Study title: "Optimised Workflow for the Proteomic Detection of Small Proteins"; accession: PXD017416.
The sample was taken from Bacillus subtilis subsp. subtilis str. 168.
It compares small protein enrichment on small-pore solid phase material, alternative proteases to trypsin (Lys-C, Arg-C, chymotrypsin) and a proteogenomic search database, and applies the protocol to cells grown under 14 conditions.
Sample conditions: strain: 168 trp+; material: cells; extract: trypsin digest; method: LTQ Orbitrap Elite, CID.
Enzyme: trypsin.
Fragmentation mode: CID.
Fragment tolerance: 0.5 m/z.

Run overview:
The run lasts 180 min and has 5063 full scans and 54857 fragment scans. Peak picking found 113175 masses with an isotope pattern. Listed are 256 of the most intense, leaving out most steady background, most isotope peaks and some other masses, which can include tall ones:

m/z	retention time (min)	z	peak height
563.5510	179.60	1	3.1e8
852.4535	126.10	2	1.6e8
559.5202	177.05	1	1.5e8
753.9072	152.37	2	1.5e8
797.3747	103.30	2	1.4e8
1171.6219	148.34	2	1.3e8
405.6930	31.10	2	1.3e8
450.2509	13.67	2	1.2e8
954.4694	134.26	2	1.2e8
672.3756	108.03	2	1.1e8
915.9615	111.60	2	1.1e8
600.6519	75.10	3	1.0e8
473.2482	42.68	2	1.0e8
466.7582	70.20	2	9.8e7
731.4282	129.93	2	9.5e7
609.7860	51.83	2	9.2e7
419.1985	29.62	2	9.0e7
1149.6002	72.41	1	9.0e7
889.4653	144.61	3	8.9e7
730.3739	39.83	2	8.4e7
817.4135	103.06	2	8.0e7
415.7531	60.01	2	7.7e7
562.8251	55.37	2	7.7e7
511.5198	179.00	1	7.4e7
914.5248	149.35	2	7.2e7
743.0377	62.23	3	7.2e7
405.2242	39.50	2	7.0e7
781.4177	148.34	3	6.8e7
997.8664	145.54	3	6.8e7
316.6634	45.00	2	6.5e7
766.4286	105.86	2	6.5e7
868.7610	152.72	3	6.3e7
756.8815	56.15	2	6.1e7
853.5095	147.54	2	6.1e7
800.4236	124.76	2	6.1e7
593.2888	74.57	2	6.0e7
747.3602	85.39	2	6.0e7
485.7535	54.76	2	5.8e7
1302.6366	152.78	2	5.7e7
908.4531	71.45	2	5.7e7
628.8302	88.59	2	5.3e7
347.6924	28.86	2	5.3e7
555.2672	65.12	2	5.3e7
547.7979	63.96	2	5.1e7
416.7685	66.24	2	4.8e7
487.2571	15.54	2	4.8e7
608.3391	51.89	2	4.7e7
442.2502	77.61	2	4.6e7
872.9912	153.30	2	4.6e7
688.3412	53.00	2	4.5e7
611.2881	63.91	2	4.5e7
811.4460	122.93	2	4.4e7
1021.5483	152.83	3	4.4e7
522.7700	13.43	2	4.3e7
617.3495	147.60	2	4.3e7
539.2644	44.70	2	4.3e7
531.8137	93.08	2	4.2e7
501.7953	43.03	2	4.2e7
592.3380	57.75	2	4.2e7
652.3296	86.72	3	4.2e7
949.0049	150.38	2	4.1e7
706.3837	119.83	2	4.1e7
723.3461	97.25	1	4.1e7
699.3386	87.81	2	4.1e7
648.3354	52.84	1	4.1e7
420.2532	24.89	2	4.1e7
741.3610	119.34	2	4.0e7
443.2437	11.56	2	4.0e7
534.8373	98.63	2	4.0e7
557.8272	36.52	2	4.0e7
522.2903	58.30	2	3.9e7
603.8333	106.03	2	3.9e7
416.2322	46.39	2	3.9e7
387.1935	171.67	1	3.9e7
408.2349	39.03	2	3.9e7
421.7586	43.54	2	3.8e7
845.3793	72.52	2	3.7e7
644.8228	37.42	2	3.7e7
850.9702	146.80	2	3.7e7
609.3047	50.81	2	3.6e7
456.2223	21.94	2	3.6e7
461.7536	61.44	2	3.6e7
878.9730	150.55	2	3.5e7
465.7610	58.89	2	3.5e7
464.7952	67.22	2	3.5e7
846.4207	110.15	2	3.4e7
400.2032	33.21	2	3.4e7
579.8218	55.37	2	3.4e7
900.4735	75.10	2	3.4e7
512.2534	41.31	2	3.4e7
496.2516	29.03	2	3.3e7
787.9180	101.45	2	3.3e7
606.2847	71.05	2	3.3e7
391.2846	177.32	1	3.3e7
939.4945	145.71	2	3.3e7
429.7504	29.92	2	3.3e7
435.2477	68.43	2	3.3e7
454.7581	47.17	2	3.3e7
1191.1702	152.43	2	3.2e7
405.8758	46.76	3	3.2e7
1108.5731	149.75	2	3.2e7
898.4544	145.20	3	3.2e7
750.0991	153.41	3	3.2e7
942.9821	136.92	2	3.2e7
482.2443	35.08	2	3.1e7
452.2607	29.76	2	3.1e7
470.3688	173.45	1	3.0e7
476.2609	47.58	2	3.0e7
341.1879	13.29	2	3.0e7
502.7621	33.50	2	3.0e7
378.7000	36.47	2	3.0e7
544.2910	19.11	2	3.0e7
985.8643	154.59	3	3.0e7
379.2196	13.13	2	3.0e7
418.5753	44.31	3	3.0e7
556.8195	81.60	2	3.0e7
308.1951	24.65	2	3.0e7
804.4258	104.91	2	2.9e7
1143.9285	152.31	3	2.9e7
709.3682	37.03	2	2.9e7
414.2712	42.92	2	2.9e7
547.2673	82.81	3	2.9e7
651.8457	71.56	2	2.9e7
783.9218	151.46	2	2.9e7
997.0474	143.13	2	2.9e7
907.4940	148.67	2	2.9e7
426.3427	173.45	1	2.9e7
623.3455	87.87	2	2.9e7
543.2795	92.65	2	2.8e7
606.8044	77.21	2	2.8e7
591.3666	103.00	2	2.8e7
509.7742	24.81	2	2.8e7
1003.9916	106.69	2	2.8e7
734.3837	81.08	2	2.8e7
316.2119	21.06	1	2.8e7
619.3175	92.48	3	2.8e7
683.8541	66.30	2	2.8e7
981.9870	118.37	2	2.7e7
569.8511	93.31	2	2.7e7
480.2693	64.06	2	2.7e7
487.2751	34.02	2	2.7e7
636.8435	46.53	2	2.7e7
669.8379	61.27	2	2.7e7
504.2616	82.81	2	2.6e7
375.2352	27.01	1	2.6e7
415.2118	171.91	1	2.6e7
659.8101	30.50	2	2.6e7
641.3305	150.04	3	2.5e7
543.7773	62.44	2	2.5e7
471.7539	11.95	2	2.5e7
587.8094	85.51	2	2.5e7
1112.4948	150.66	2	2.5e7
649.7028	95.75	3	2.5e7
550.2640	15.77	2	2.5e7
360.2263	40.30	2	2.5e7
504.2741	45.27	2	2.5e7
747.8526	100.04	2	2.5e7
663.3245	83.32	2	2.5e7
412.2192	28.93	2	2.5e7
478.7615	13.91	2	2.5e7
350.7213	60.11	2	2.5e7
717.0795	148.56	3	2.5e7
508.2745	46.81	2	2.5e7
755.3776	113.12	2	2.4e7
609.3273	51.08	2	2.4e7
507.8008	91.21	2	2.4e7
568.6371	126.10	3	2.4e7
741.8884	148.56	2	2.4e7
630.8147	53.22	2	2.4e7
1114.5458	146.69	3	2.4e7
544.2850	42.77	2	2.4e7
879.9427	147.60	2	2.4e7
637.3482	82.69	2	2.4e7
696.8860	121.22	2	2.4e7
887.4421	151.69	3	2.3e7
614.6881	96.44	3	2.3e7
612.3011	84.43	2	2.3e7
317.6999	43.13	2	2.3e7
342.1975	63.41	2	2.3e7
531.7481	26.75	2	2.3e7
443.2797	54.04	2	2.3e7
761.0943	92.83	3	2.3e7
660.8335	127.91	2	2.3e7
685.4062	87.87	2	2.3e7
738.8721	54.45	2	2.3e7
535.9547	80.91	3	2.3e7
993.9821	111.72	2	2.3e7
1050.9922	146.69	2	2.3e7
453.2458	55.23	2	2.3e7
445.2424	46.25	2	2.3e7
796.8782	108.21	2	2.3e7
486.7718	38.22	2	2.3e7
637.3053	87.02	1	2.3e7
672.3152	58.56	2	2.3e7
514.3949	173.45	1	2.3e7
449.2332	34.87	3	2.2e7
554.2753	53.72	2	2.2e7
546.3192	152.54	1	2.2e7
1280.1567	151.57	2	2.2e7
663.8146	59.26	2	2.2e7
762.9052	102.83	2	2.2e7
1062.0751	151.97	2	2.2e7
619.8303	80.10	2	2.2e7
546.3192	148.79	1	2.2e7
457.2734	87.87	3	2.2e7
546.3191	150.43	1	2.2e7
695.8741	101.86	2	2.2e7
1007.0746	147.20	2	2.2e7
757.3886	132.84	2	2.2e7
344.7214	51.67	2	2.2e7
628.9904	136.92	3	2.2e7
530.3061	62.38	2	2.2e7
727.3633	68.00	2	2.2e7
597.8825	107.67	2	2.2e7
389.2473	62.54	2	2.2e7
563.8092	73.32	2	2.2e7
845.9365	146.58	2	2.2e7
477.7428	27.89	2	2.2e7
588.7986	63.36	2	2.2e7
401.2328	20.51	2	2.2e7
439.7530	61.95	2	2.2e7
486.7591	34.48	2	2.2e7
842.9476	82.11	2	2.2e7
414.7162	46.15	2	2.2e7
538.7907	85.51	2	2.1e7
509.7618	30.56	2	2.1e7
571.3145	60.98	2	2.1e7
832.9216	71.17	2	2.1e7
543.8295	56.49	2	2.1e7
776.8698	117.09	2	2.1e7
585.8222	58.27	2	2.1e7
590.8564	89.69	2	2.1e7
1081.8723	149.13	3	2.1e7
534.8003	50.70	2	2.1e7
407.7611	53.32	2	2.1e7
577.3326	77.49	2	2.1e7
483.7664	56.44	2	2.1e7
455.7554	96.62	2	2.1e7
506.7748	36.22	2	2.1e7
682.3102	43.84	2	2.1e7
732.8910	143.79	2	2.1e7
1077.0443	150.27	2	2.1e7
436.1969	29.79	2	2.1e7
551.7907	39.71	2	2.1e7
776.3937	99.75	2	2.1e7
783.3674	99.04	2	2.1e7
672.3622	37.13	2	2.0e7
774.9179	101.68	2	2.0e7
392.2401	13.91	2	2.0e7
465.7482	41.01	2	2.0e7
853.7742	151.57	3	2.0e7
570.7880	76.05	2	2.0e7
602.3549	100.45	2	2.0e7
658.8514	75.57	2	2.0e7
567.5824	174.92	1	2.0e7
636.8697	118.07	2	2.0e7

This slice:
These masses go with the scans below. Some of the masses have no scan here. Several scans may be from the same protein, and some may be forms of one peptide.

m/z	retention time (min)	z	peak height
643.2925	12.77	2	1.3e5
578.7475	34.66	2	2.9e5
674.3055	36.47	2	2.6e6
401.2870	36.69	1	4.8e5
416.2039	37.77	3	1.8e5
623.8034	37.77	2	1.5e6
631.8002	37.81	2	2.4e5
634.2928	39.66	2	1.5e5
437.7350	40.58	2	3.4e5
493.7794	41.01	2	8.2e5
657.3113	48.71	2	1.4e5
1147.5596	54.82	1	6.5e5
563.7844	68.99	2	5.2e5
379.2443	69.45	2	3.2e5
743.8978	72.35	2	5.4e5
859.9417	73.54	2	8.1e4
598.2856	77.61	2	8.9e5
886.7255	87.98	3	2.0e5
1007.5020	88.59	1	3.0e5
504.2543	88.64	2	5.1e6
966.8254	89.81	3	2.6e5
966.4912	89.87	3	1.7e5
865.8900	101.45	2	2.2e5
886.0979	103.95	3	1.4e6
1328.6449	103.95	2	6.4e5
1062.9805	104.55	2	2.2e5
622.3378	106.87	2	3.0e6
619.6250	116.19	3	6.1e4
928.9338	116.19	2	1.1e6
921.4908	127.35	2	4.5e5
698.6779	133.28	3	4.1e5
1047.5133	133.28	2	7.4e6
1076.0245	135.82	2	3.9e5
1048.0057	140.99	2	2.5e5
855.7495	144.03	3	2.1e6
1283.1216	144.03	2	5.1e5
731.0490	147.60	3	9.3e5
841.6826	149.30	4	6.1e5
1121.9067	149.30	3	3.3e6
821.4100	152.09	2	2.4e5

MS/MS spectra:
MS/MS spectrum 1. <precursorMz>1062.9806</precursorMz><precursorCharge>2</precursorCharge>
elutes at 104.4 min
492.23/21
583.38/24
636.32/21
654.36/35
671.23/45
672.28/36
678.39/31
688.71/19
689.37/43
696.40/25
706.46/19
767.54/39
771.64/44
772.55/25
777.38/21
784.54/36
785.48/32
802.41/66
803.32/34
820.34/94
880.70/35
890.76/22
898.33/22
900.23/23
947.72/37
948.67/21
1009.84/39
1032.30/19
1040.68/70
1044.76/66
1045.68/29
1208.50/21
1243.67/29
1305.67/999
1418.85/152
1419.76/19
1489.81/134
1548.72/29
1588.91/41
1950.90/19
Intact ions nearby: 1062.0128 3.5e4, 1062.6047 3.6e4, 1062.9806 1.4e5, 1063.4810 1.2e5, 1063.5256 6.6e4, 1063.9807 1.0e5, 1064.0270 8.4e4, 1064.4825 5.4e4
Best match: SSMAC(cam)VALPTC(cam)GLAMAEAER
Posterior probability: 0.99
Fragment annotation: {"y6": 706.46, "y7 +A": 777.38, "y8 +L": 890.76, "y9 +G": 947.72, "y11 +TC(cam)": 1208.50, "y12 +P": 1305.67, "y13 +L": 1418.85, "y14 +A": 1489.81, "y15 +V": 1588.91, "b6": 636.32, "b8 +AL": 820.34, "b14": 1419.76, "b8-18": 802.41, "b8-18 13C": 803.32, "y9 13C": 948.67}

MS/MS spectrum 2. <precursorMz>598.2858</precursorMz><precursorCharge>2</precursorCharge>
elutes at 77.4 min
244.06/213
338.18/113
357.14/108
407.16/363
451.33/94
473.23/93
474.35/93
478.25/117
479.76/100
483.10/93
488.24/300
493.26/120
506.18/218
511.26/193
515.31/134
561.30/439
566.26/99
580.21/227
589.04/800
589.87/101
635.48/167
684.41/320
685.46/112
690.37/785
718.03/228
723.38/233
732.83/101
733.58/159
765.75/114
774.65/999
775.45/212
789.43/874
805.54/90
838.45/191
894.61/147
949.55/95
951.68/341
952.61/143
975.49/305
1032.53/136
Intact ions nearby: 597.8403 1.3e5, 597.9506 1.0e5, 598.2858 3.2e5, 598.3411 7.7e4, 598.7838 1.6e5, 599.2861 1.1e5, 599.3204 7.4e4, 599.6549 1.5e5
Best match: YGWVEGIEDK
Posterior probability: 0.99
Fragment annotation: {"y5": 561.30, "y6 +E": 690.37, "y7 +V": 789.43, "y8 +W": 975.49, "y9 +G": 1032.53, "b3 +YGW": 407.16, "b4 +V": 506.18, "b7 +EGI": 805.54, "a4": 478.25, "b4-18 or y8(2+)": 488.24, "parent-18(2+)": 589.04}

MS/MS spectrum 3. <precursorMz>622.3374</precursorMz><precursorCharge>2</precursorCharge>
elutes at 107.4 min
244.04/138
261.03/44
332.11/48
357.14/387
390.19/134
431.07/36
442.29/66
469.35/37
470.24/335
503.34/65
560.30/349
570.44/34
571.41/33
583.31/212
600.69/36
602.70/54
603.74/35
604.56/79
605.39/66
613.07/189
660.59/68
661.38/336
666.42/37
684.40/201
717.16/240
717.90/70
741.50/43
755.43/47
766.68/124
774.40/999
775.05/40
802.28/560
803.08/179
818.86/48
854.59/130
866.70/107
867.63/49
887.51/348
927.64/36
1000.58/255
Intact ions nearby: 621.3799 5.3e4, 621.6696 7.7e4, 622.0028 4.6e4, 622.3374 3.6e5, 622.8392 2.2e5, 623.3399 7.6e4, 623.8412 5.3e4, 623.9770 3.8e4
Best match: DQLIITGIYAH
Posterior probability: 0.99
Fragment annotation: {"y3 +YAH": 390.19, "y4 +I": 503.34, "y5 +G": 560.30, "y6 +T": 661.38, "y7 +I": 774.40, "y8 +I": 887.51, "y9 +L": 1000.58, "b2 +DQ": 244.04, "b3 +L": 357.14, "b4 +I": 470.24, "b5 +I": 583.31, "b6 +T": 684.40, "b7 +G": 741.50, "b8 +I": 854.59, "b6-18": 666.42, "a4": 442.29, "parent-18(2+)": 613.07}

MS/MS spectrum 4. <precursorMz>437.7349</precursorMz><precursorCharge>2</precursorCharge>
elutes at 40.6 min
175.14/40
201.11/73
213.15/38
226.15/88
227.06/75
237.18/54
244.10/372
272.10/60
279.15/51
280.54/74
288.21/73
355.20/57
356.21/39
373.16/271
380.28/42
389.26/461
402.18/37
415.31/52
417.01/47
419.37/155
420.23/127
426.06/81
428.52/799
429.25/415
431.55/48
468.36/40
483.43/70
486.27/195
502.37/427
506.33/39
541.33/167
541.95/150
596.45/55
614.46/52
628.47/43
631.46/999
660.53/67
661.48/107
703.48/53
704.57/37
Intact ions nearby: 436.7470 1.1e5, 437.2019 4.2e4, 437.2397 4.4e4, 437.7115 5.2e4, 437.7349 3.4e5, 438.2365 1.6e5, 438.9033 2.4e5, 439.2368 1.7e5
Best match: DQEITIR
Posterior probability: 0.99
Fragment annotation: {"y1 +R": 175.14, "y2 +I": 288.21, "y3 +T": 389.26, "y4 +I": 502.37, "y5 +E": 631.46, "y6(2+) +Q": 380.28, "b2 +DQ": 244.10, "b3 +E": 373.16, "b4 +I": 486.27, "y5-17": 614.46, "b2-18": 226.15, "b3-18": 355.20, "parent-18(2+)": 428.52}

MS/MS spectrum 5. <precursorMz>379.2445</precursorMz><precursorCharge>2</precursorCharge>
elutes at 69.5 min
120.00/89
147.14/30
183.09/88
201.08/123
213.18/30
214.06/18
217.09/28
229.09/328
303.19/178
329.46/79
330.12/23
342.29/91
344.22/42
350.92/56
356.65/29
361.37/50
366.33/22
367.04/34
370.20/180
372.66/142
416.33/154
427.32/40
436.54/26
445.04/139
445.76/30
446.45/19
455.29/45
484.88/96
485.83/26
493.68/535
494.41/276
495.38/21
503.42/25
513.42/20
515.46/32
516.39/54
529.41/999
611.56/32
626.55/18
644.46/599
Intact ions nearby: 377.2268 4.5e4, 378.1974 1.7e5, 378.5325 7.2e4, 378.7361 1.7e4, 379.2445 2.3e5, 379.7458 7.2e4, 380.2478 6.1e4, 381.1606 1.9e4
Best match: IDLIGVK
Posterior probability: 0.99
Fragment annotation: {"y1 +K": 147.14, "y3 +GV": 303.19, "y4 +I": 416.33, "y5 +L": 529.41, "y6 +D": 644.46, "b2 +ID": 229.09, "b3 +L": 342.29, "b4 +I": 455.29, "b6 +GV": 611.56, "b5-18": 494.41, "a2": 201.08, "a4": 427.32, "parent-18(2+)": 370.20, "b5-18 13C": 495.38}

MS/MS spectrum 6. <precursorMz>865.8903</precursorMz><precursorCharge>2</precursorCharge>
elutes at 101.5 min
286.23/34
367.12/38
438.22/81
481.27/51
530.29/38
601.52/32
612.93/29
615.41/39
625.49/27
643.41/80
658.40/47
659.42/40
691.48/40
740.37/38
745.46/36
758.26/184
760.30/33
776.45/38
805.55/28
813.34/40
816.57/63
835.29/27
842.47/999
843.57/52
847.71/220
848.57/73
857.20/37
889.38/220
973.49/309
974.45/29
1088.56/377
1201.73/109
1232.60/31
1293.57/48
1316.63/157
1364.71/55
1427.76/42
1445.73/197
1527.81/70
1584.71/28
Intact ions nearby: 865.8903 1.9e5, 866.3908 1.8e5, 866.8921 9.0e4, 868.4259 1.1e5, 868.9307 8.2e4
Best match: VWEDLDMPSGYAYGK
Posterior probability: 0.99
Fragment annotation: {"y3 +YGK": 367.12, "y4 +A": 438.22, "y6 +GY": 658.40, "y7 +S": 745.46, "y8 +P": 842.47, "y9 +M": 973.49, "y10 +D": 1088.56, "y11 +L": 1201.73, "y12 +D": 1316.63, "y13 +E": 1445.73, "y14(2+) +W": 816.57, "b2 +VW": 286.23, "b4 +ED": 530.29, "b5 +L": 643.41, "b6 +D": 758.26, "b7 +M": 889.38, "b11": 1293.57, "b12 +A": 1364.71, "b13 +Y": 1527.81, "b14 +G": 1584.71, "y13-18": 1427.76, "b5-18": 625.49, "b6-18": 740.37, "a5": 615.41, "y8 13C": 843.57, "y9 13C": 974.45}

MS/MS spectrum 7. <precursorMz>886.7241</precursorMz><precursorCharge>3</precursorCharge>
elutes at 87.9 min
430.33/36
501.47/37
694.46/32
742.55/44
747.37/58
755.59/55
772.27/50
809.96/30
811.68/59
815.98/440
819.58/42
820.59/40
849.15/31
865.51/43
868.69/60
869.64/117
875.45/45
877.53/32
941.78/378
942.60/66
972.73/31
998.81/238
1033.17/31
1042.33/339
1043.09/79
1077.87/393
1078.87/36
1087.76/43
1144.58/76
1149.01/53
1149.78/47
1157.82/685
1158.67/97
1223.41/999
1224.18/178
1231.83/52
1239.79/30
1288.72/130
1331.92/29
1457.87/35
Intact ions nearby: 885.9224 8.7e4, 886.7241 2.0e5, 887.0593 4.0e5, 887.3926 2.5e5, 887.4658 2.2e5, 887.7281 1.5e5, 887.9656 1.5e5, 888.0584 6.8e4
Best match: NVMC(cam)ASNPYQSEIHSEVYEWSK
Posterior probability: 0.90
Fragment annotation: {"y12(2+)": 747.37, "y15(2+) +PYQ": 941.78, "y16(2+) +N": 998.81, "y17(2+) +S": 1042.33, "y18(2+) +A": 1077.87, "y19(2+) +C(cam)": 1157.82, "y20(2+) +M": 1223.41, "y20(3+)": 815.98, "y5-18": 694.46, "y17-18(2+)": 1033.17}

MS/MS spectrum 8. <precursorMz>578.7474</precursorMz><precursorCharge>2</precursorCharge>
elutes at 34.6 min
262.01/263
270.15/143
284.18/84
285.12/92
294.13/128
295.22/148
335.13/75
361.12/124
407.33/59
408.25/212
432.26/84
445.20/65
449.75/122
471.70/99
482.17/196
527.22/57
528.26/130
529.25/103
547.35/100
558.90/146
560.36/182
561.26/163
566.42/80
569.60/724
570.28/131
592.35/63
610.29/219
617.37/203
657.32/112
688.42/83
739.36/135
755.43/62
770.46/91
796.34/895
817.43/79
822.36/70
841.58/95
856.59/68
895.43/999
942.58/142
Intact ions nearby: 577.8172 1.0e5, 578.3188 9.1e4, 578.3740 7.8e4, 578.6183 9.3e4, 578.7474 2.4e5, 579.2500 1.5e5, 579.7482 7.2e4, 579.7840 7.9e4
Best match: TC(cam)VGEQFC(cam)R
Posterior probability: 0.99
Fragment annotation: {"y2 +C(cam)R": 335.13, "y3 +F": 482.17, "y4 +Q": 610.29, "y5 +E": 739.36, "y6 +G": 796.34, "y7 +V": 895.43, "y8(2+) +C(cam)": 528.26, "b2 +TC(cam)": 262.01, "b3 +V": 361.12, "b5 +GE": 547.35, "b7 +QF": 822.36, "y4-18": 592.35, "b6-18": 657.32, "parent-18(2+)": 569.60}

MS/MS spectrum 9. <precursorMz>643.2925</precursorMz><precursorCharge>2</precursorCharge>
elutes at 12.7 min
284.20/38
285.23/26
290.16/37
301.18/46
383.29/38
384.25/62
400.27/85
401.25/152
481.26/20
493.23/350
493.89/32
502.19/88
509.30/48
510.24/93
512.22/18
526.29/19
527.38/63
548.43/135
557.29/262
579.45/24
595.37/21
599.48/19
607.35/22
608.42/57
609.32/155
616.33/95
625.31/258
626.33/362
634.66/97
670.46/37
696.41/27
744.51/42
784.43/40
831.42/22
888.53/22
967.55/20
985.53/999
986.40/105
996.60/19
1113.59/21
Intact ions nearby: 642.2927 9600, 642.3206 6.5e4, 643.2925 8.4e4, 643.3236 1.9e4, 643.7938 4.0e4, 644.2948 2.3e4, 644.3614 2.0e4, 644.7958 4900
Best match: TAQPGSQNPDDR
Posterior probability: 0.99
Fragment annotation: {"y2 +DR": 290.16, "y4 +PD": 502.19, "y5 +N": 616.33, "y6 +Q": 744.51, "y7 +S": 831.42, "y8 +G": 888.53, "y9 +P": 985.53, "y9(2+)": 493.23, "y10 +Q": 1113.59, "y10(2+)": 557.29, "b3 +TAQ": 301.18, "b7": 670.46, "b8 +N": 784.43, "b10 +PD": 996.60, "y9-18": 967.55, "y10-18(2+)": 548.43, "b3-17": 284.20, "parent-18(2+)": 634.66, "y9 13C": 986.40}

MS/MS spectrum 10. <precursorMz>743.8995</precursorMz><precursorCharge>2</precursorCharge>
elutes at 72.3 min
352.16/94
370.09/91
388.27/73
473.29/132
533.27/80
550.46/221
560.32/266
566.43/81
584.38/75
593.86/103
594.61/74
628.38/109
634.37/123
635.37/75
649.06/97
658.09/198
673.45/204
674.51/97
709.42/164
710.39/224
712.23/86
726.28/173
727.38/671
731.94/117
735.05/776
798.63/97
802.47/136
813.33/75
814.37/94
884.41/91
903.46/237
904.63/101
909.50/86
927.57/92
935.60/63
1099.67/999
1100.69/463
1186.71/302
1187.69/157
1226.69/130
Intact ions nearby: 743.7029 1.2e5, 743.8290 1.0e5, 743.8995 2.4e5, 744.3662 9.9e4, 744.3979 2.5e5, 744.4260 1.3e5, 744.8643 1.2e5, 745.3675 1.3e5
Best match: TAGASPVTELSANIR
Posterior probability: 0.99
Fragment annotation: {"y4": 473.29, "y5 +S": 560.32, "y6 +L": 673.45, "y7 +E": 802.47, "y8 +T": 903.46, "y10 +PV": 1099.67, "y10(2+)": 550.46, "y11 +S": 1186.71, "y11(2+)": 593.86, "y13(2+) +GA": 658.09, "b5": 388.27, "b7 +PV": 584.38, "b9 +TE": 814.37, "b10 +L": 927.57, "y13-18(2+)": 649.06, "b10-18": 909.50, "parent-18(2+)": 735.05, "y6 13C": 674.51, "y8 13C": 904.63, "y10 13C": 1100.69, "y11 13C": 1187.69}

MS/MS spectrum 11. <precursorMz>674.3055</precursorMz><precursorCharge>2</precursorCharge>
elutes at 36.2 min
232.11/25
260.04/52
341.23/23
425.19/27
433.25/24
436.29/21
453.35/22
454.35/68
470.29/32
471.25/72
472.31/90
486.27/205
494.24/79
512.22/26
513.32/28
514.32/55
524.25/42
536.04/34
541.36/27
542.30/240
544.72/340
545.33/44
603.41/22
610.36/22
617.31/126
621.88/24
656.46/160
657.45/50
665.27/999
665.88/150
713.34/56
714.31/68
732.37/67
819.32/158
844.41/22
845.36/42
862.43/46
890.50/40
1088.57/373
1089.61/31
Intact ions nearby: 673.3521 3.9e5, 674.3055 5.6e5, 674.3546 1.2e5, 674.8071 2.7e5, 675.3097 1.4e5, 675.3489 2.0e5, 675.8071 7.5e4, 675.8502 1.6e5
Best match: QMPTASDMPQNK
Posterior probability: 0.99
Fragment annotation: {"y4": 486.27, "y5 +M": 617.31, "y6 +D": 732.37, "y7 +S": 819.32, "y8 +A": 890.50, "y10 +PT": 1088.57, "y10(2+)": 544.72, "y11(2+) +M": 610.36, "b2 +QM": 260.04, "b8": 862.43, "b5-17": 512.22, "b7-18": 713.34, "b8-18": 844.41, "b8-17": 845.36, "a2": 232.11, "parent-18(2+)": 665.27, "y10 13C": 1089.61}

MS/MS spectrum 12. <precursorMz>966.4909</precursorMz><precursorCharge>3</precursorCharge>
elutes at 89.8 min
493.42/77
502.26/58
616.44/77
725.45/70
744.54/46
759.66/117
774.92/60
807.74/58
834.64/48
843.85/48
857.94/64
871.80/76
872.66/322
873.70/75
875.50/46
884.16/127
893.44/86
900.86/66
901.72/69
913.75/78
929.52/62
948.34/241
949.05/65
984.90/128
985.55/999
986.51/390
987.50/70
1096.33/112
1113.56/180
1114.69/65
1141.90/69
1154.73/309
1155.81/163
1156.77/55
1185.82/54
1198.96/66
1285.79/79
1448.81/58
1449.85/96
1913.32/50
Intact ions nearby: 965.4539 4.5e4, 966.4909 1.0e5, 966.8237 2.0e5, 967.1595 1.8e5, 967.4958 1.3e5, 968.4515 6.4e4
Relative to scan 9, this peptide measures about 1611.88 Da heavier. Shared peaks include scan 9's y4, y5, y6, y9 and y10. Shifted by that mass: scan 9's b3 to 1913.32 (b17 here).
Best match: LKNQC(cam)VQLGIPVVYTAQPGSQNPDDR
Posterior probability: 0.90
Fragment annotation: {"y4": 502.26, "y5 +N": 616.44, "y6 +Q": 744.54, "y9 +PGS": 985.55, "y10 +Q": 1113.56, "y12 +TA": 1285.79, "y13 +Y": 1448.81, "y16(2+) +PVV": 872.66, "b7": 871.80, "b8 +L": 984.90, "b10 +GI": 1154.73, "b13 +PVV": 1449.85, "b15(2+) +YT": 857.94, "b16(2+) +A": 893.44, "b17 +Q": 1913.32, "b21(2+)": 1141.90, "b16-18(2+)": 884.16, "b17-18(2+)": 948.34, "y9 13C": 986.51, "y10 13C": 1114.69, "b10 13C": 1155.81}

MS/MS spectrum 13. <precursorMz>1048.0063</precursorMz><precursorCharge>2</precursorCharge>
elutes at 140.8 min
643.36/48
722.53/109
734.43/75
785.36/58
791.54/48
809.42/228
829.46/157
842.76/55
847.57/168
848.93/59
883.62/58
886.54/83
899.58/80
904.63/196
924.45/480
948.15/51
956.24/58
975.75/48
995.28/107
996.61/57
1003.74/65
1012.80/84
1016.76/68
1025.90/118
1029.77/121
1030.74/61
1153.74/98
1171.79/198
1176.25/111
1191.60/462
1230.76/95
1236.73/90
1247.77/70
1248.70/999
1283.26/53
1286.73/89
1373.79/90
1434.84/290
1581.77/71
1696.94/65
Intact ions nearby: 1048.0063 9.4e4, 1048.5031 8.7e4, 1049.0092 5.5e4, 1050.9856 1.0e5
Best match: ALLTDFWGPGLN(deam)SGPYEEK
Posterior probability: 0.99
Fragment annotation: {"y6": 722.53, "y7 +S": 809.42, "y8 +N(deam)": 924.45, "y11 +PGL": 1191.60, "y12 +G": 1248.70, "y13 +W": 1434.84, "y14 +F": 1581.77, "y15 +D": 1696.94, "y15(2+)": 848.93, "y16(2+) +T": 899.58, "y17(2+) +L": 956.24, "y18(2+) +L": 1012.80, "b7": 847.57, "b8 +G": 904.63, "b11 +PGL": 1171.79, "b12 +N(deam)": 1286.73, "b13 +S": 1373.79, "y12-18": 1230.76, "y18-18(2+)": 1003.74, "b6-18": 643.36, "b7-18": 829.46, "b8-18": 886.54, "b11-18": 1153.74}

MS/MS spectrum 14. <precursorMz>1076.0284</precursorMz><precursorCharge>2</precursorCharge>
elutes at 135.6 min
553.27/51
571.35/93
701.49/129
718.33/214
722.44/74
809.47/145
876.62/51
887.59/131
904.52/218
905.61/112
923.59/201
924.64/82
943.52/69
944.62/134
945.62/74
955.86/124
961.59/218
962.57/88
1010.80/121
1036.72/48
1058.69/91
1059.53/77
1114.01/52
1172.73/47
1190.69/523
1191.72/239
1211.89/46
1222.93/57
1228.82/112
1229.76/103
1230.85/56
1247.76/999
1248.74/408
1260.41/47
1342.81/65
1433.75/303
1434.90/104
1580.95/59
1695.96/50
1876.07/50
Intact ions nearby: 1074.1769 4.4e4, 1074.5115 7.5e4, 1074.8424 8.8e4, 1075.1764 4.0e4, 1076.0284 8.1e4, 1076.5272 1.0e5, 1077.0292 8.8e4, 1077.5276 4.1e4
Relative to scan 13, the neutral mass is about 56.04 Da heavier. The peaks in common include scan 13's y6, y7 and y17(2+). Moved by the same mass: that scan's b12 to 1342.81, y11 to 1247.76 (y12 here).
Best match: (cam)-ALLTDFWGPGLNSGPYEEK
Posterior probability: 0.60
Fragment annotation: {"y6": 722.44, "y7 +S": 809.47, "y8 +N": 923.59, "y9 +L": 1036.72, "y11 +PG": 1190.69, "y12 +G": 1247.76, "y13 +W": 1433.75, "y14 +F": 1580.95, "y15 +D": 1695.96, "y17(2+) +LT": 955.86, "b5": 571.35, "b6 +F": 718.33, "b7 +W": 904.52, "b8 +G": 961.59, "b9 +P": 1058.69, "b11 +GL": 1228.82, "b12 +N": 1342.81, "b17": 1876.07, "y11-18": 1172.73, "b5-18": 553.27, "b6-17": 701.49, "b8-18": 943.52, "a7": 876.62, "b7 13C": 905.61, "y8 13C": 924.64, "b8 13C": 962.57, "b9 13C": 1059.53, "y11 13C": 1191.72, "b11 13C": 1229.76, "y12 13C": 1248.74, "y13 13C": 1434.90}

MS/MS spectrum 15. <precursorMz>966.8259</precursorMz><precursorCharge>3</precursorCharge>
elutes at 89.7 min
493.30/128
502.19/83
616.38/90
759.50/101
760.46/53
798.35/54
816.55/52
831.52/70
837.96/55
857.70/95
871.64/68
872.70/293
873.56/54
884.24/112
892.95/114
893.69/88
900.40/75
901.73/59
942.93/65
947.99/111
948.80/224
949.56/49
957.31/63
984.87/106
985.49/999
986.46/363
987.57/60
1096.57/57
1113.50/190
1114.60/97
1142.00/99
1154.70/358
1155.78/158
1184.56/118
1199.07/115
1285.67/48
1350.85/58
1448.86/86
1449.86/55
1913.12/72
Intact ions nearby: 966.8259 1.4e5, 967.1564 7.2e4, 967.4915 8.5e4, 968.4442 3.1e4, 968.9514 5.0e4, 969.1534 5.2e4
Best match: LKNQC(cam)VQLGIPVVYTAQPGSQNPDDR selected as M+1
Posterior probability: 0.90
Fragment annotation: {"y4": 502.19, "y5 +N": 616.38, "y7 +SQ": 831.52, "y9 +PG": 985.49, "y10 +Q": 1113.50, "y11 +A": 1184.56, "y12 +T": 1285.67, "y13 +Y": 1448.86, "y16(2+) +PVV": 872.70, "b7": 871.64, "b10 +LGI": 1154.70, "b12 +PV": 1350.85, "b15(2+) +VYT": 857.70, "b16(2+) +A": 892.95, "b17 +Q": 1913.12, "b17(2+)": 957.31, "b21(2+)": 1142.00, "y10-17": 1096.57, "b16-18(2+)": 884.24, "b17-18(2+)": 947.99, "y9 13C": 986.46, "y10 13C": 1114.60, "b10 13C": 1155.78}

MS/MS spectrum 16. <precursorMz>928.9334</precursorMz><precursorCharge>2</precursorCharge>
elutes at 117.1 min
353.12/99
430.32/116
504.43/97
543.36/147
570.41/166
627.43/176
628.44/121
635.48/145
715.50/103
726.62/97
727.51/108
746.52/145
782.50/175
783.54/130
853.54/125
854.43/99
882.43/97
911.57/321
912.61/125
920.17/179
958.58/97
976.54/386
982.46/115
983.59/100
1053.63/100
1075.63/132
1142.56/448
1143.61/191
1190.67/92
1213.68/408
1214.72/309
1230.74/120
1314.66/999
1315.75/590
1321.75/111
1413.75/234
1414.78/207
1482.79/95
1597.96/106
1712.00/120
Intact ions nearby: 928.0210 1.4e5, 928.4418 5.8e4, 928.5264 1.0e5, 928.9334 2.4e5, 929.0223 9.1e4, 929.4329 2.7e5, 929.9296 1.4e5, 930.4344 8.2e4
Best match: IGC(cam)LVTAC(cam)EAFMEDIK
Posterior probability: 0.99
Fragment annotation: {"y4": 504.43, "y5 +M": 635.48, "y6 +F": 782.50, "y7 +A": 853.54, "y8 +E": 982.46, "y9 +C(cam)": 1142.56, "y10 +A": 1213.68, "y11 +T": 1314.66, "y12 +V": 1413.75, "b5": 543.36, "b7 +TA": 715.50, "b10 +C(cam)EA": 1075.63, "b13 +FME": 1482.79, "b6-17": 627.43, "a9": 976.54, "parent-18(2+)": 920.17, "y9 13C": 1143.61, "y10 13C": 1214.72, "y11 13C": 1315.75, "y12 13C": 1414.78}

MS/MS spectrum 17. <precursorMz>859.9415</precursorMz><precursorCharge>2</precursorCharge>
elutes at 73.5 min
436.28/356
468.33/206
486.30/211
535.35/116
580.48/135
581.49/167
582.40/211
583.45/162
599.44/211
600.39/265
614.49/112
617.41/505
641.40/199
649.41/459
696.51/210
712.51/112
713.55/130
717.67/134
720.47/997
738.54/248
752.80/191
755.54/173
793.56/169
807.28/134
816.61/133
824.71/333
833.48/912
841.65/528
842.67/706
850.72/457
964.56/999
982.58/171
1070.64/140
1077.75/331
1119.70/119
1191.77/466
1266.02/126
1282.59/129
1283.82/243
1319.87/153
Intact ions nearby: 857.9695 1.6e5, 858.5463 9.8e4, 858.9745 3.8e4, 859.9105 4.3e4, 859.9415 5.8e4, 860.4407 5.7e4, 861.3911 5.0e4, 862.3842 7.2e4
Best match: LTANQNLMIANVSSDK
Posterior probability: 0.99
Fragment annotation: {"y4": 436.28, "y5 +V": 535.35, "y6 +N": 649.41, "y7 +A": 720.47, "y8 +I": 833.48, "y9 +M": 964.56, "y10 +L": 1077.75, "y11 +N": 1191.77, "y12 +Q": 1319.87, "y13(2+) +N": 717.67, "b7": 755.54, "b10 +MIA": 1070.64, "b12 +NV": 1283.82, "y8-17": 816.61, "b7-17": 738.54, "b9-17": 982.58, "a6": 614.49, "parent-18(2+)": 850.72}

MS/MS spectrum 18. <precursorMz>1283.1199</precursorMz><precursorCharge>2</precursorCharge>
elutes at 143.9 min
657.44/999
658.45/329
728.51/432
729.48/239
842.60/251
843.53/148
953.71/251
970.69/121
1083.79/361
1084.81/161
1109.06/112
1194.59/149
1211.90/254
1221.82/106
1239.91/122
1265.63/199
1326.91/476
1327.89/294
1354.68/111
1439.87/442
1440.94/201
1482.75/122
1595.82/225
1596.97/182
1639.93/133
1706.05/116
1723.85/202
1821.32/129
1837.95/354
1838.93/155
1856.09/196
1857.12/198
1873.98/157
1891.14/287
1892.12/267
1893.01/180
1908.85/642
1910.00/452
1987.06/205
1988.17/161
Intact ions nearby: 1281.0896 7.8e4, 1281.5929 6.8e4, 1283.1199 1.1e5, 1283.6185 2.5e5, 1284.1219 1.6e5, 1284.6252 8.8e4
Best match: C(cam)AFTVMTDSLLDQLQNAPADVQK
Posterior probability: 0.99
Fragment annotation: {"y6": 657.44, "y7 +A": 728.51, "y8 +N": 842.60, "y9 +Q": 970.69, "y10 +L": 1083.79, "y11 +Q": 1211.90, "y12 +D": 1326.91, "y13 +L": 1439.87, "y15 +SL": 1639.93, "y17 +TD": 1856.09, "y18 +M": 1987.06, "b12": 1354.68, "b13 +Q": 1482.75, "b14 +L": 1595.82, "b15 +Q": 1723.85, "b16 +N": 1837.95, "b17 +A": 1908.85, "y6 13C": 658.45, "y7 13C": 729.48, "y8 13C": 843.53, "y10 13C": 1084.81, "y12 13C": 1327.89, "y13 13C": 1440.94, "b14 13C": 1596.97, "b16 13C": 1838.93, "y17 13C": 1857.12, "b17 13C": 1910.00, "y18 13C": 1988.17}

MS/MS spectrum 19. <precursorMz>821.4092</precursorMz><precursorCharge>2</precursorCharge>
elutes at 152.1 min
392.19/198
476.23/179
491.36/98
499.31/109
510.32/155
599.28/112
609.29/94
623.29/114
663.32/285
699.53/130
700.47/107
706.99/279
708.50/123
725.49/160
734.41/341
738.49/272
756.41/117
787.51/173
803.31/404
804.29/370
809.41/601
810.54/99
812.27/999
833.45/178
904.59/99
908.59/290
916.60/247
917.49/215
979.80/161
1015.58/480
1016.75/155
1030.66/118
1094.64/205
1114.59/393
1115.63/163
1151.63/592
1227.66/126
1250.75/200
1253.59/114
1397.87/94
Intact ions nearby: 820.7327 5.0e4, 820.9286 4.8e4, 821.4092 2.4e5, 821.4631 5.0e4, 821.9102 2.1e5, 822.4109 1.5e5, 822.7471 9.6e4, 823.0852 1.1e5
Best match: (+26)-AFFVGDAVADFSLEK
Posterior probability: 0.80
Fragment annotation: {"y4": 476.23, "y5 +F": 623.29, "y6 +D": 738.49, "y7 +A": 809.41, "y8 +V": 908.59, "y9 +A": 979.80, "y10 +D": 1094.64, "y11 +G": 1151.63, "y12 +V": 1250.75, "y13 +F": 1397.87, "y13(2+)": 699.53, "b3 +(+26)-AFF": 392.19, "b4 +V": 491.36, "b6 +GD": 663.32, "b7 +A": 734.41, "b8 +V": 833.45, "b9 +A": 904.59, "b12 +DFS": 1253.59, "parent-18(2+)": 812.27, "y7 13C": 810.54}

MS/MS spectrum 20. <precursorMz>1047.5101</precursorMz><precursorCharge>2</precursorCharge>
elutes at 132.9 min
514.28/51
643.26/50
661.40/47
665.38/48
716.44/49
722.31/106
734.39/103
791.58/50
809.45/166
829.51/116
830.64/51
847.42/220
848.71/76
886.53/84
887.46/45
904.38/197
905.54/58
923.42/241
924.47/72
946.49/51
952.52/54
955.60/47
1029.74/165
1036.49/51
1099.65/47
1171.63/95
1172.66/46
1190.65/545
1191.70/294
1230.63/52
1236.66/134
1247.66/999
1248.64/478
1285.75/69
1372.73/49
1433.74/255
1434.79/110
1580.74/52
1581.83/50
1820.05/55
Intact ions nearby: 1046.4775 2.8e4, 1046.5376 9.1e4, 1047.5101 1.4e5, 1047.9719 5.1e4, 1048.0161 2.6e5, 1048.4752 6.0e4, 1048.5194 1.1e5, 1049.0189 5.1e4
Relative to scan 13, this peptide measures about 0.99 Da lighter. Recurring here: scan 13's b7, b8, b11, y6, y7 and y15(2+).
Best match: ALLTDFWGPGLNSGPYEEK
Posterior probability: 0.99
Fragment annotation: {"y5": 665.38, "y6 +G": 722.31, "y7 +S": 809.45, "y8 +N": 923.42, "y9 +L": 1036.49, "y11 +PG": 1190.65, "y12 +G": 1247.66, "y13 +W": 1433.74, "y14 +F": 1580.74, "y15(2+) +D": 848.71, "y17(2+) +LT": 955.60, "b5": 514.28, "b6 +F": 661.40, "b7 +W": 847.42, "b8 +G": 904.38, "b11 +PGL": 1171.63, "b12 +N": 1285.75, "b13 +S": 1372.73, "y12-17": 1230.63, "y17-18(2+)": 946.49, "b6-18": 643.26, "b7-18": 829.51, "b8-18": 886.53, "b7-18 13C": 830.64, "b8-18 13C": 887.46, "y8 13C": 924.47, "y11 13C": 1191.70, "y12 13C": 1248.64, "y13 13C": 1434.79, "y14 13C": 1581.83}

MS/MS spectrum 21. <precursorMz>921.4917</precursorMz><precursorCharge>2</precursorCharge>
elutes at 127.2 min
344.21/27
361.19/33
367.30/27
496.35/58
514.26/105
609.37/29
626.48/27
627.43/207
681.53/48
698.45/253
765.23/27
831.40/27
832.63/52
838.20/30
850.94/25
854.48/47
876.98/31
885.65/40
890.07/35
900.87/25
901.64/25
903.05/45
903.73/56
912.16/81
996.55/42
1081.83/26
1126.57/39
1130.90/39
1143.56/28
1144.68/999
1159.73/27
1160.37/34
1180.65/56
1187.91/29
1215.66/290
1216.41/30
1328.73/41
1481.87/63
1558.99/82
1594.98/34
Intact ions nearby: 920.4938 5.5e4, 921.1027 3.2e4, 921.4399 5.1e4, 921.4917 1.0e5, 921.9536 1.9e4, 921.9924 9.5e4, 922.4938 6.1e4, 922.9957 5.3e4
Best match: (cam)-IITELAPEDDDLVLTK
Posterior probability: 0.35
Fragment annotation: {"y3 +LTK": 361.19, "y10": 1144.68, "y11 +A": 1215.66, "y12 +L": 1328.73, "y14 +TE": 1558.99, "b4": 514.26, "b5 +L": 627.43, "b6 +A": 698.45, "b13": 1481.87, "b14 +L": 1594.98, "y3-17": 344.21, "y8-17": 901.64, "b3-18": 367.30, "b4-18": 496.35, "b5-18": 609.37, "parent-18(2+)": 912.16}

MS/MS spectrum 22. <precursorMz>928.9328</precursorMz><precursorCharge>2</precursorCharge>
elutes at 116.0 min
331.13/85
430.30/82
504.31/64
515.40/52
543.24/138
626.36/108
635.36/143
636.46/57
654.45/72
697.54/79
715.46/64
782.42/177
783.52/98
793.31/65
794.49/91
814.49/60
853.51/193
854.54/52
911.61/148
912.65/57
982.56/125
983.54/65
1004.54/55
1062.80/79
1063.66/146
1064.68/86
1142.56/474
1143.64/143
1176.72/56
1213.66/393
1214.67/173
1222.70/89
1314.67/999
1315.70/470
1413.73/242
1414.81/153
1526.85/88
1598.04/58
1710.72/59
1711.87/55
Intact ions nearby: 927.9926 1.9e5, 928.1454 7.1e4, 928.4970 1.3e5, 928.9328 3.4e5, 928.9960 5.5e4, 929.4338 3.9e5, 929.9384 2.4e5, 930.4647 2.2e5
The same precursor as scan 16. Recurring here: that scan's y5, y6, y7, y8, y9, y10, y11 and y12.
Best match: IGC(cam)LVTAC(cam)EAFMEDIK
Posterior probability: 0.99
Fragment annotation: {"y4": 504.31, "y5 +M": 635.36, "y6 +F": 782.42, "y7 +A": 853.51, "y8 +E": 982.56, "y9 +C(cam)": 1142.56, "y10 +A": 1213.66, "y11 +T": 1314.67, "y12 +V": 1413.73, "y13 +L": 1526.85, "b3 +IGC(cam)": 331.13, "b5 +LV": 543.24, "b7 +TA": 715.46, "b9 +C(cam)E": 1004.54, "b11 +AF": 1222.70, "b15": 1710.72, "b6-18": 626.36, "b7-18": 697.54, "a5": 515.40, "y5 13C": 636.46, "y6 13C": 783.52, "y7 13C": 854.54, "y8 13C": 983.54, "y9 13C": 1143.64, "y10 13C": 1214.67, "y11 13C": 1315.70, "y12 13C": 1414.81, "b15 13C": 1711.87}

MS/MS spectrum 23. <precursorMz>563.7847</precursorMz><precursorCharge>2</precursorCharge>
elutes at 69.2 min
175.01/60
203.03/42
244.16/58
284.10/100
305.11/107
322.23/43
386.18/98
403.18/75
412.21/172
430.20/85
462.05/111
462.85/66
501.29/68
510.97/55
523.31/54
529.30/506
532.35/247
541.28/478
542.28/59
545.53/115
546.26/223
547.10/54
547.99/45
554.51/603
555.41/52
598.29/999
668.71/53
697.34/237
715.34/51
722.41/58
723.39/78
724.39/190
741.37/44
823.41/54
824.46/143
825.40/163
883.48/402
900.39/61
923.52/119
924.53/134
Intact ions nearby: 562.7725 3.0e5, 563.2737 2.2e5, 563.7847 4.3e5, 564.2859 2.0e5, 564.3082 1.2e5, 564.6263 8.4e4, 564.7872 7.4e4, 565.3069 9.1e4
Best match: (cam)-VSWVPDPNR
Posterior probability: 0.70
Fragment annotation: {"y1 +R": 175.01, "y3 +PN": 386.18, "y5 +PD": 598.29, "y6 +V": 697.34, "y7 +W": 883.48, "b2 +(cam)-VS": 244.16, "b3 +W": 430.20, "b4 +V": 529.30, "b6 +PD": 741.37, "b3-18": 412.21, "b6-18": 723.39, "parent-18(2+)": 554.51}

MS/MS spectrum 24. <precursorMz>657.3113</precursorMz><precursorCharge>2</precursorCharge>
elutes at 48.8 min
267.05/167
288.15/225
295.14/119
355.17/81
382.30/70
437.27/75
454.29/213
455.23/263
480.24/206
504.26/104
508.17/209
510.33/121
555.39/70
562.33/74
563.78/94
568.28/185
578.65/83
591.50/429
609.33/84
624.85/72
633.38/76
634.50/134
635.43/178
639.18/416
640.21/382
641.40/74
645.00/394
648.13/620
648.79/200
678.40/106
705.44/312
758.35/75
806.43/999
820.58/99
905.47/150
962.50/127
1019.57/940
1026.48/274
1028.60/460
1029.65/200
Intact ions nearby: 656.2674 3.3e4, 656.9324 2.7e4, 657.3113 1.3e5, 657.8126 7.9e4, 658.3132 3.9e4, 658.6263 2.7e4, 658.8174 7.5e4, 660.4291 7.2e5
Best match: MYGGVTNSTDLR
Posterior probability: 0.99
Fragment annotation: {"y2 +LR": 288.15, "y4 +TD": 504.26, "y5 +S": 591.50, "y6 +N": 705.44, "y7 +T": 806.43, "y8 +V": 905.47, "y9 +G": 962.50, "y10 +G": 1019.57, "y10(2+)": 510.33, "b2 +MY": 295.14, "b5 +GGV": 508.17, "b6 +T": 609.33, "b10": 1026.48, "a2": 267.05, "a5": 480.24, "parent-18(2+)": 648.13}

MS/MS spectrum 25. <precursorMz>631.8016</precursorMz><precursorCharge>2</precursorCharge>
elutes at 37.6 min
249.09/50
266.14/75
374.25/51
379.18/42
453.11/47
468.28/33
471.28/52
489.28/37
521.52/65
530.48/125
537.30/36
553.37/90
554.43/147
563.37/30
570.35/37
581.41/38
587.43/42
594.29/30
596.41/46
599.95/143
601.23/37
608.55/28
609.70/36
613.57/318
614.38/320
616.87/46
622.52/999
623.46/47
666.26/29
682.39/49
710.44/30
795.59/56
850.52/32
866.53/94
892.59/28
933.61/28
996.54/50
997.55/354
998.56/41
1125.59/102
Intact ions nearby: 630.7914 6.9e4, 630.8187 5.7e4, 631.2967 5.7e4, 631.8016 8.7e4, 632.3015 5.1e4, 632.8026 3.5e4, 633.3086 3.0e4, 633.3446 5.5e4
Best match: HQM(ox)ALEYAAGR
Posterior probability: 0.99
Fragment annotation: {"y4": 374.25, "y5 +Y": 537.30, "y6 +E": 666.26, "y8 +AL": 850.52, "y9 +M(ox)": 997.55, "y10 +Q": 1125.59, "y10(2+)": 563.37, "b2 +HQ": 266.14, "y10-18(2+)": 554.43, "b2-17": 249.09, "parent-18(2+)": 622.52, "y9 13C": 998.56}

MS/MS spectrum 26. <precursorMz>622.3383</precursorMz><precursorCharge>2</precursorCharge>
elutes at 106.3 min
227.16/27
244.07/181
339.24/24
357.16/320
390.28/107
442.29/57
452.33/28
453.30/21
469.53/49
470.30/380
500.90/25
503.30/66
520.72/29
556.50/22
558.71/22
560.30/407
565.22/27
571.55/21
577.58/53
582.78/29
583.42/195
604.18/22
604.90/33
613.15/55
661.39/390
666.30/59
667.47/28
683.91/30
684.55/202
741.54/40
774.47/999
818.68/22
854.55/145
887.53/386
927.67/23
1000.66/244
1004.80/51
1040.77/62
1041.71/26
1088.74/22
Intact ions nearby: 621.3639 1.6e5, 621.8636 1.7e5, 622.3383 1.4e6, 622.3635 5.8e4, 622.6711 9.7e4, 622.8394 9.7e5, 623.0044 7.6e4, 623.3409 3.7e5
The same precursor as scan 3. The peaks in common include that scan's b8, y3, y4, y5, y6, y7, y8 and y9.
Best match: DQLIITGIYAH
Posterior probability: 0.99
Fragment annotation: {"y3 +YAH": 390.28, "y4 +I": 503.30, "y5 +G": 560.30, "y6 +T": 661.39, "y7 +I": 774.47, "y8 +I": 887.53, "y9 +L": 1000.66, "y9(2+)": 500.90, "b2 +DQ": 244.07, "b3 +L": 357.16, "b4 +I": 470.30, "b5 +I": 583.42, "b6 +T": 684.55, "b7 +G": 741.54, "b8 +I": 854.55, "b10 +YA": 1088.74, "b3-18": 339.24, "b4-18": 452.33, "a4": 442.29}

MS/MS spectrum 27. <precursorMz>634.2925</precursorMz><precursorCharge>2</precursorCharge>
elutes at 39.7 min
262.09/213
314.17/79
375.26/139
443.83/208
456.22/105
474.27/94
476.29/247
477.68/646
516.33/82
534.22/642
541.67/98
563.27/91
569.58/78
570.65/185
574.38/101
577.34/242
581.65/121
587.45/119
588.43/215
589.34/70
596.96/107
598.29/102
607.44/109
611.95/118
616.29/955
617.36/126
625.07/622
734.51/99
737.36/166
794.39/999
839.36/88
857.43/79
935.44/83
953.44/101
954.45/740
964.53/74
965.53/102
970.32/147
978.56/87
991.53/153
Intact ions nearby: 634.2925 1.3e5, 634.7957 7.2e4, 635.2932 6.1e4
Best match: EAIC(cam)GC(cam)TTLSR
Posterior probability: 0.99
Fragment annotation: {"y2 +SR": 262.09, "y3 +L": 375.26, "y4 +T": 476.29, "y5 +T": 577.34, "y6 +C(cam)": 737.36, "y7 +G": 794.39, "y8 +C(cam)": 954.45, "y8(2+)": 477.68, "y9(2+) +I": 534.22, "b3 +EAI": 314.17, "b4 +C(cam)": 474.27, "b4-18": 456.22, "parent-18(2+)": 625.07}

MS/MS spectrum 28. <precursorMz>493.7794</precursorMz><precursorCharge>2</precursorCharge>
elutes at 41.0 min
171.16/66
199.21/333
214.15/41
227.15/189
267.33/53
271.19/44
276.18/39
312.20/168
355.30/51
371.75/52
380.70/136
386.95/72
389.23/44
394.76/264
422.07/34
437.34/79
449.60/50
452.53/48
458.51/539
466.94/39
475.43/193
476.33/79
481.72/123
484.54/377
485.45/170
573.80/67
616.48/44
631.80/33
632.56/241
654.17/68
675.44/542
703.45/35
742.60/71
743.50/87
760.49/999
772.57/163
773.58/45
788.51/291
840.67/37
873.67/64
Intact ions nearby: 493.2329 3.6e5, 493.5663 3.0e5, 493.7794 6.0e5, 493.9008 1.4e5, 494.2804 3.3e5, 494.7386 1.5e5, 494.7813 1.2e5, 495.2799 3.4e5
Best match: LLQNELEK
Posterior probability: 0.99
Fragment annotation: {"y2 +EK": 276.18, "y3 +L": 389.23, "y5 +NE": 632.56, "y6 +Q": 760.49, "y6(2+)": 380.70, "y7 +L": 873.67, "y7(2+)": 437.34, "b2 +LL": 227.15, "b3 +Q": 355.30, "b7": 840.67, "y6-18": 742.60, "y6-17": 743.50, "a2": 199.21, "parent-18(2+)": 484.54}

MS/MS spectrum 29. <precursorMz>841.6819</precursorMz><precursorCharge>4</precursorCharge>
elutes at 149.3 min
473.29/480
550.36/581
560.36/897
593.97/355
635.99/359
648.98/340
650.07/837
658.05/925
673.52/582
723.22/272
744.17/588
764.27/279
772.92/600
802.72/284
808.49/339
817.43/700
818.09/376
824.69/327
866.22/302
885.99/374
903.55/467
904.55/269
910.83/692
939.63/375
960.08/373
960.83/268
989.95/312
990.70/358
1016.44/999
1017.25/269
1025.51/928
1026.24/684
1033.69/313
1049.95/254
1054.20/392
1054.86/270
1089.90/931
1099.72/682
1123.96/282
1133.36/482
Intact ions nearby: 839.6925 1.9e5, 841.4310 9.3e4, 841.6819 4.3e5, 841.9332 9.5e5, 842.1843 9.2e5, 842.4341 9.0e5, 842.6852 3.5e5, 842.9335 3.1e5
Compared with scan 10, this peptide measures about 1876.91 Da heavier. Shared peaks include scan 10's y4, y5, y6, y8 and y10.
Best match: AVLLIHDMQNYFVDAFTAGASPVTELSANIR
Posterior probability: 0.99
Fragment annotation: {"y4": 473.29, "y5 +S": 560.36, "y6 +L": 673.52, "y8 +TE": 903.55, "y10 +PV": 1099.72, "y15(2+)": 744.17, "y16(2+) +F": 817.43, "y18(2+) +DA": 910.83, "y19(2+) +V": 960.08, "y20(2+) +F": 1033.69, "b11(2+)": 650.07, "b12(2+) +F": 723.22, "b13(2+) +V": 772.92, "b15(2+) +DA": 866.22, "b16(2+) +F": 939.63, "b18(2+) +TA": 1025.51, "b19(2+) +G": 1054.20, "b20(2+) +A": 1089.90, "b21(2+) +S": 1133.36, "b21-18(2+)": 1123.96, "b17(2+) or y27(3+)": 989.95, "y8 13C": 904.55}

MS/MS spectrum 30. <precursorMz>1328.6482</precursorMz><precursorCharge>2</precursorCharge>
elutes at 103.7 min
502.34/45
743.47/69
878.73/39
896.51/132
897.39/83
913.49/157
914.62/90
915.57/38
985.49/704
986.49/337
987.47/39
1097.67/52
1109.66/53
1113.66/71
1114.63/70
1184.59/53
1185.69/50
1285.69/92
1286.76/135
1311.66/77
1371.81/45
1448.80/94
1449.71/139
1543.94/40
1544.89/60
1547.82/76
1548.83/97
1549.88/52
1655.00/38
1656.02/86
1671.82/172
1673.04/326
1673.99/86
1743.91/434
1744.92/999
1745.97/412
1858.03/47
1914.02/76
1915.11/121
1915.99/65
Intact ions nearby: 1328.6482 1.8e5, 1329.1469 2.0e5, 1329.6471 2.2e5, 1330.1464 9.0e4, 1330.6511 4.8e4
Compared with scan 12, the neutral mass is about 241.17 Da lighter. Shared peaks include scan 12's y9, y10, y12 and y13. Shifted by that mass: that scan's b8 to 743.47 (b6 here), b10 to 913.49 (b8 here), b17 to 1671.82 (b15 here).
Best match: NQC(cam)VQLGIPVVYTAQPGSQNPDDR
Posterior probability: 0.90
Fragment annotation: {"y9": 985.49, "y10 +Q": 1113.66, "y11 +A": 1184.59, "y12 +T": 1285.69, "y13 +Y": 1448.80, "y14 +V": 1547.82, "y16 +PV": 1743.91, "y18 +GI": 1914.02, "b6": 743.47, "b8 +GI": 913.49, "b10 +PV": 1109.66, "b12 +VY": 1371.81, "b14 +TA": 1543.94, "b15 +Q": 1671.82, "b8-17": 896.51, "b15-17": 1655.00, "b8-17 13C": 897.39, "b8 13C": 914.62, "y9 13C": 986.49, "y11 13C": 1185.69}

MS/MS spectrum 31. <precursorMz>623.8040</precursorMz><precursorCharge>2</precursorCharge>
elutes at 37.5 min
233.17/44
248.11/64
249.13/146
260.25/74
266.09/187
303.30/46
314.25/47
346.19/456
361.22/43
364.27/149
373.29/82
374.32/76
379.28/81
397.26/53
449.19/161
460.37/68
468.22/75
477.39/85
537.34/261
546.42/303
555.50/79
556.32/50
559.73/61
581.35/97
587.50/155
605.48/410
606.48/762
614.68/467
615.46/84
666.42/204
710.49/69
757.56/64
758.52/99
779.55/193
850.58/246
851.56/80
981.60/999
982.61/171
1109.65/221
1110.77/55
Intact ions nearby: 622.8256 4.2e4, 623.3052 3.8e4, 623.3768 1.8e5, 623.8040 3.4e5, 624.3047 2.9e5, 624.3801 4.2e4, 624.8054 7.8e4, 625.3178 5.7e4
Against scan 25, the neutral mass is about 16.00 Da lighter. Recurring here: that scan's b2, y4, y5, y6 and y8. Shifted by that mass, divided by the ion's charge: that scan's y9 to 981.60, y10 to 1109.65, y10(2+) to 555.50.
Best match: HQMALEYAAGR
Posterior probability: 0.99
Fragment annotation: {"y3 +AGR": 303.30, "y4 +A": 374.32, "y5 +Y": 537.34, "y6 +E": 666.42, "y7 +L": 779.55, "y8 +A": 850.58, "y9 +M": 981.60, "y10 +Q": 1109.65, "y10(2+)": 555.50, "b2 +HQ": 266.09, "b3 +M": 397.26, "b4 +A": 468.22, "b5 +L": 581.35, "b6 +E": 710.49, "y10-18(2+)": 546.42, "b2-18": 248.11, "b2-17": 249.13, "b3-18": 379.28, "parent-18(2+)": 614.68, "y8 13C": 851.56, "y9 13C": 982.61, "y10 13C": 1110.77}

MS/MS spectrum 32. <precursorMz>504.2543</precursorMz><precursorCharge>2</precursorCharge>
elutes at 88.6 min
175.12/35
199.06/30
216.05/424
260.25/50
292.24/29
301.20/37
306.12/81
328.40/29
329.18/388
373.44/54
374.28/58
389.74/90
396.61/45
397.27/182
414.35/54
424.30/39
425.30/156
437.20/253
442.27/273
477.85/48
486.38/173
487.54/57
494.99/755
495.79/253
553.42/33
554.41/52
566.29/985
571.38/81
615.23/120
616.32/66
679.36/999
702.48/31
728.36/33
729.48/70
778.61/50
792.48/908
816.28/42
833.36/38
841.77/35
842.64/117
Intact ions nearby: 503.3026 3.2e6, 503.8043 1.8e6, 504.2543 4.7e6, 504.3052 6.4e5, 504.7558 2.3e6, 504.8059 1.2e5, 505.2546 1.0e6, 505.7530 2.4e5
Best match: TNLLEMMR
Posterior probability: 0.99
Fragment annotation: {"y1 +R": 175.12, "y2 +M": 306.12, "y3 +M": 437.20, "y4 +E": 566.29, "y5 +L": 679.36, "y6 +L": 792.48, "b2 +TN": 216.05, "b3 +L": 329.18, "b4 +L": 442.27, "b5 +E": 571.38, "b6 +M": 702.48, "b7 +M": 833.36, "b2-17": 199.06, "b4-18": 424.30, "b4-17": 425.30, "b5-18": 553.42, "b5-17": 554.41, "b7-17": 816.28, "a3": 301.20, "a4": 414.35, "parent-18(2+)": 494.99}

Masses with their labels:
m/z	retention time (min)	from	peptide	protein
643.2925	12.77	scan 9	TAQPGSQNPDDR	dhbB
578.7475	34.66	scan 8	TC(cam)VGEQFC(cam)R	nasD
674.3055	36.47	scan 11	QMPTASDMPQNK	dhbB
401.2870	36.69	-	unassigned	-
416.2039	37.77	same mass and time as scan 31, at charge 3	HQMALEYAAGR	dhbB
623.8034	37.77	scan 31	HQMALEYAAGR	dhbB
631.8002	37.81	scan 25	HQM(ox)ALEYAAGR	dhbB
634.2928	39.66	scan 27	EAIC(cam)GC(cam)TTLSR	nasD
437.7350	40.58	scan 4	DQEITIR	cysI
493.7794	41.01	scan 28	LLQNELEK	nasD
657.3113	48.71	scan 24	MYGGVTNSTDLR	nasD
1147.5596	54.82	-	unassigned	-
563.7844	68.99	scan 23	(cam)-VSWVPDPNR (uncertain)	dhbB, if the peptide is right
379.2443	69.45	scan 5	IDLIGVK	nasD
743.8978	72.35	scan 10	TAGASPVTELSANIR	dhbB
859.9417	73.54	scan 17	LTANQNLMIANVSSDK	cysI
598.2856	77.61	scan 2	YGWVEGIEDK	cysI
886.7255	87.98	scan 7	NVMC(cam)ASNPYQSEIHSEVYEWSK	cysI
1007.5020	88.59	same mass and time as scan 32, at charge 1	TNLLEMMR	dhbB
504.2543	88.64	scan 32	TNLLEMMR	dhbB
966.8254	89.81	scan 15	LKNQC(cam)VQLGIPVVYTAQPGSQNPDDR selected as M+1	dhbB
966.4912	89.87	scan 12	LKNQC(cam)VQLGIPVVYTAQPGSQNPDDR	dhbB
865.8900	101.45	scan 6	VWEDLDMPSGYAYGK	nasD
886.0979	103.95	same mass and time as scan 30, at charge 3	NQC(cam)VQLGIPVVYTAQPGSQNPDDR	dhbB
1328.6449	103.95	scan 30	NQC(cam)VQLGIPVVYTAQPGSQNPDDR	dhbB
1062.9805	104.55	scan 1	SSMAC(cam)VALPTC(cam)GLAMAEAER	cysI
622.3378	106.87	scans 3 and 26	DQLIITGIYAH	dhbB
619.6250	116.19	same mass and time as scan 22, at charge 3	IGC(cam)LVTAC(cam)EAFMEDIK	dhbB
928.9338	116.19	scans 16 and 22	IGC(cam)LVTAC(cam)EAFMEDIK	dhbB
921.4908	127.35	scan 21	(cam)-IITELAPEDDDLVLTK (only a guess)	dhbB, if the peptide is right
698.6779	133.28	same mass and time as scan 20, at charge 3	ALLTDFWGPGLNSGPYEEK	dhbB
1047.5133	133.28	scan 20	ALLTDFWGPGLNSGPYEEK	dhbB
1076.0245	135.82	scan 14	(cam)-ALLTDFWGPGLNSGPYEEK (uncertain)	dhbB, if the peptide is right
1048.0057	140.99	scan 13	ALLTDFWGPGLN(deam)SGPYEEK	dhbB
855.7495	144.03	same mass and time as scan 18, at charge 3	C(cam)AFTVMTDSLLDQLQNAPADVQK	dhbB
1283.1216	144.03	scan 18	C(cam)AFTVMTDSLLDQLQNAPADVQK	dhbB
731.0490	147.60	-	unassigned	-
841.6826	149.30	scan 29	AVLLIHDMQNYFVDAFTAGASPVTELSANIR	dhbB
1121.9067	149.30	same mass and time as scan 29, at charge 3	AVLLIHDMQNYFVDAFTAGASPVTELSANIR	dhbB
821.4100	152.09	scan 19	(+26)-AFFVGDAVADFSLEK (uncertain)	dhbB, if the peptide is right

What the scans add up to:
- Scans 1, 2, 4, 7 and 17: 5 peptides of Sulfite reductase [NADPH] hemoprotein beta-component (cysI, O32213). These scans cover residues 151-172, 346-355, 392-407, 432-451 and 471-477 of its 571 residues.
- Scans 3, 9, 10, 11, 12, 13, 15, 16, 18, 20, 22, 25, 26, 29, 30, 31 and 32: 12 peptides of Isochorismatase (dhbB, P45743). These scans cover residues 10-21, 31-61, 63-107, 132-139, 144-170 and 186-219 of its 312 residues. Scans 14, 19, 21 and 23 may belong here too.
- Scans 5, 6, 8, 24, 27 and 28: 6 peptides of Nitrite reductase [NAD(P)H] (nasD, P42435). These scans cover residues 192-199, 479-489, 567-578, 600-606, 613-627 and 634-642 of its 805 residues.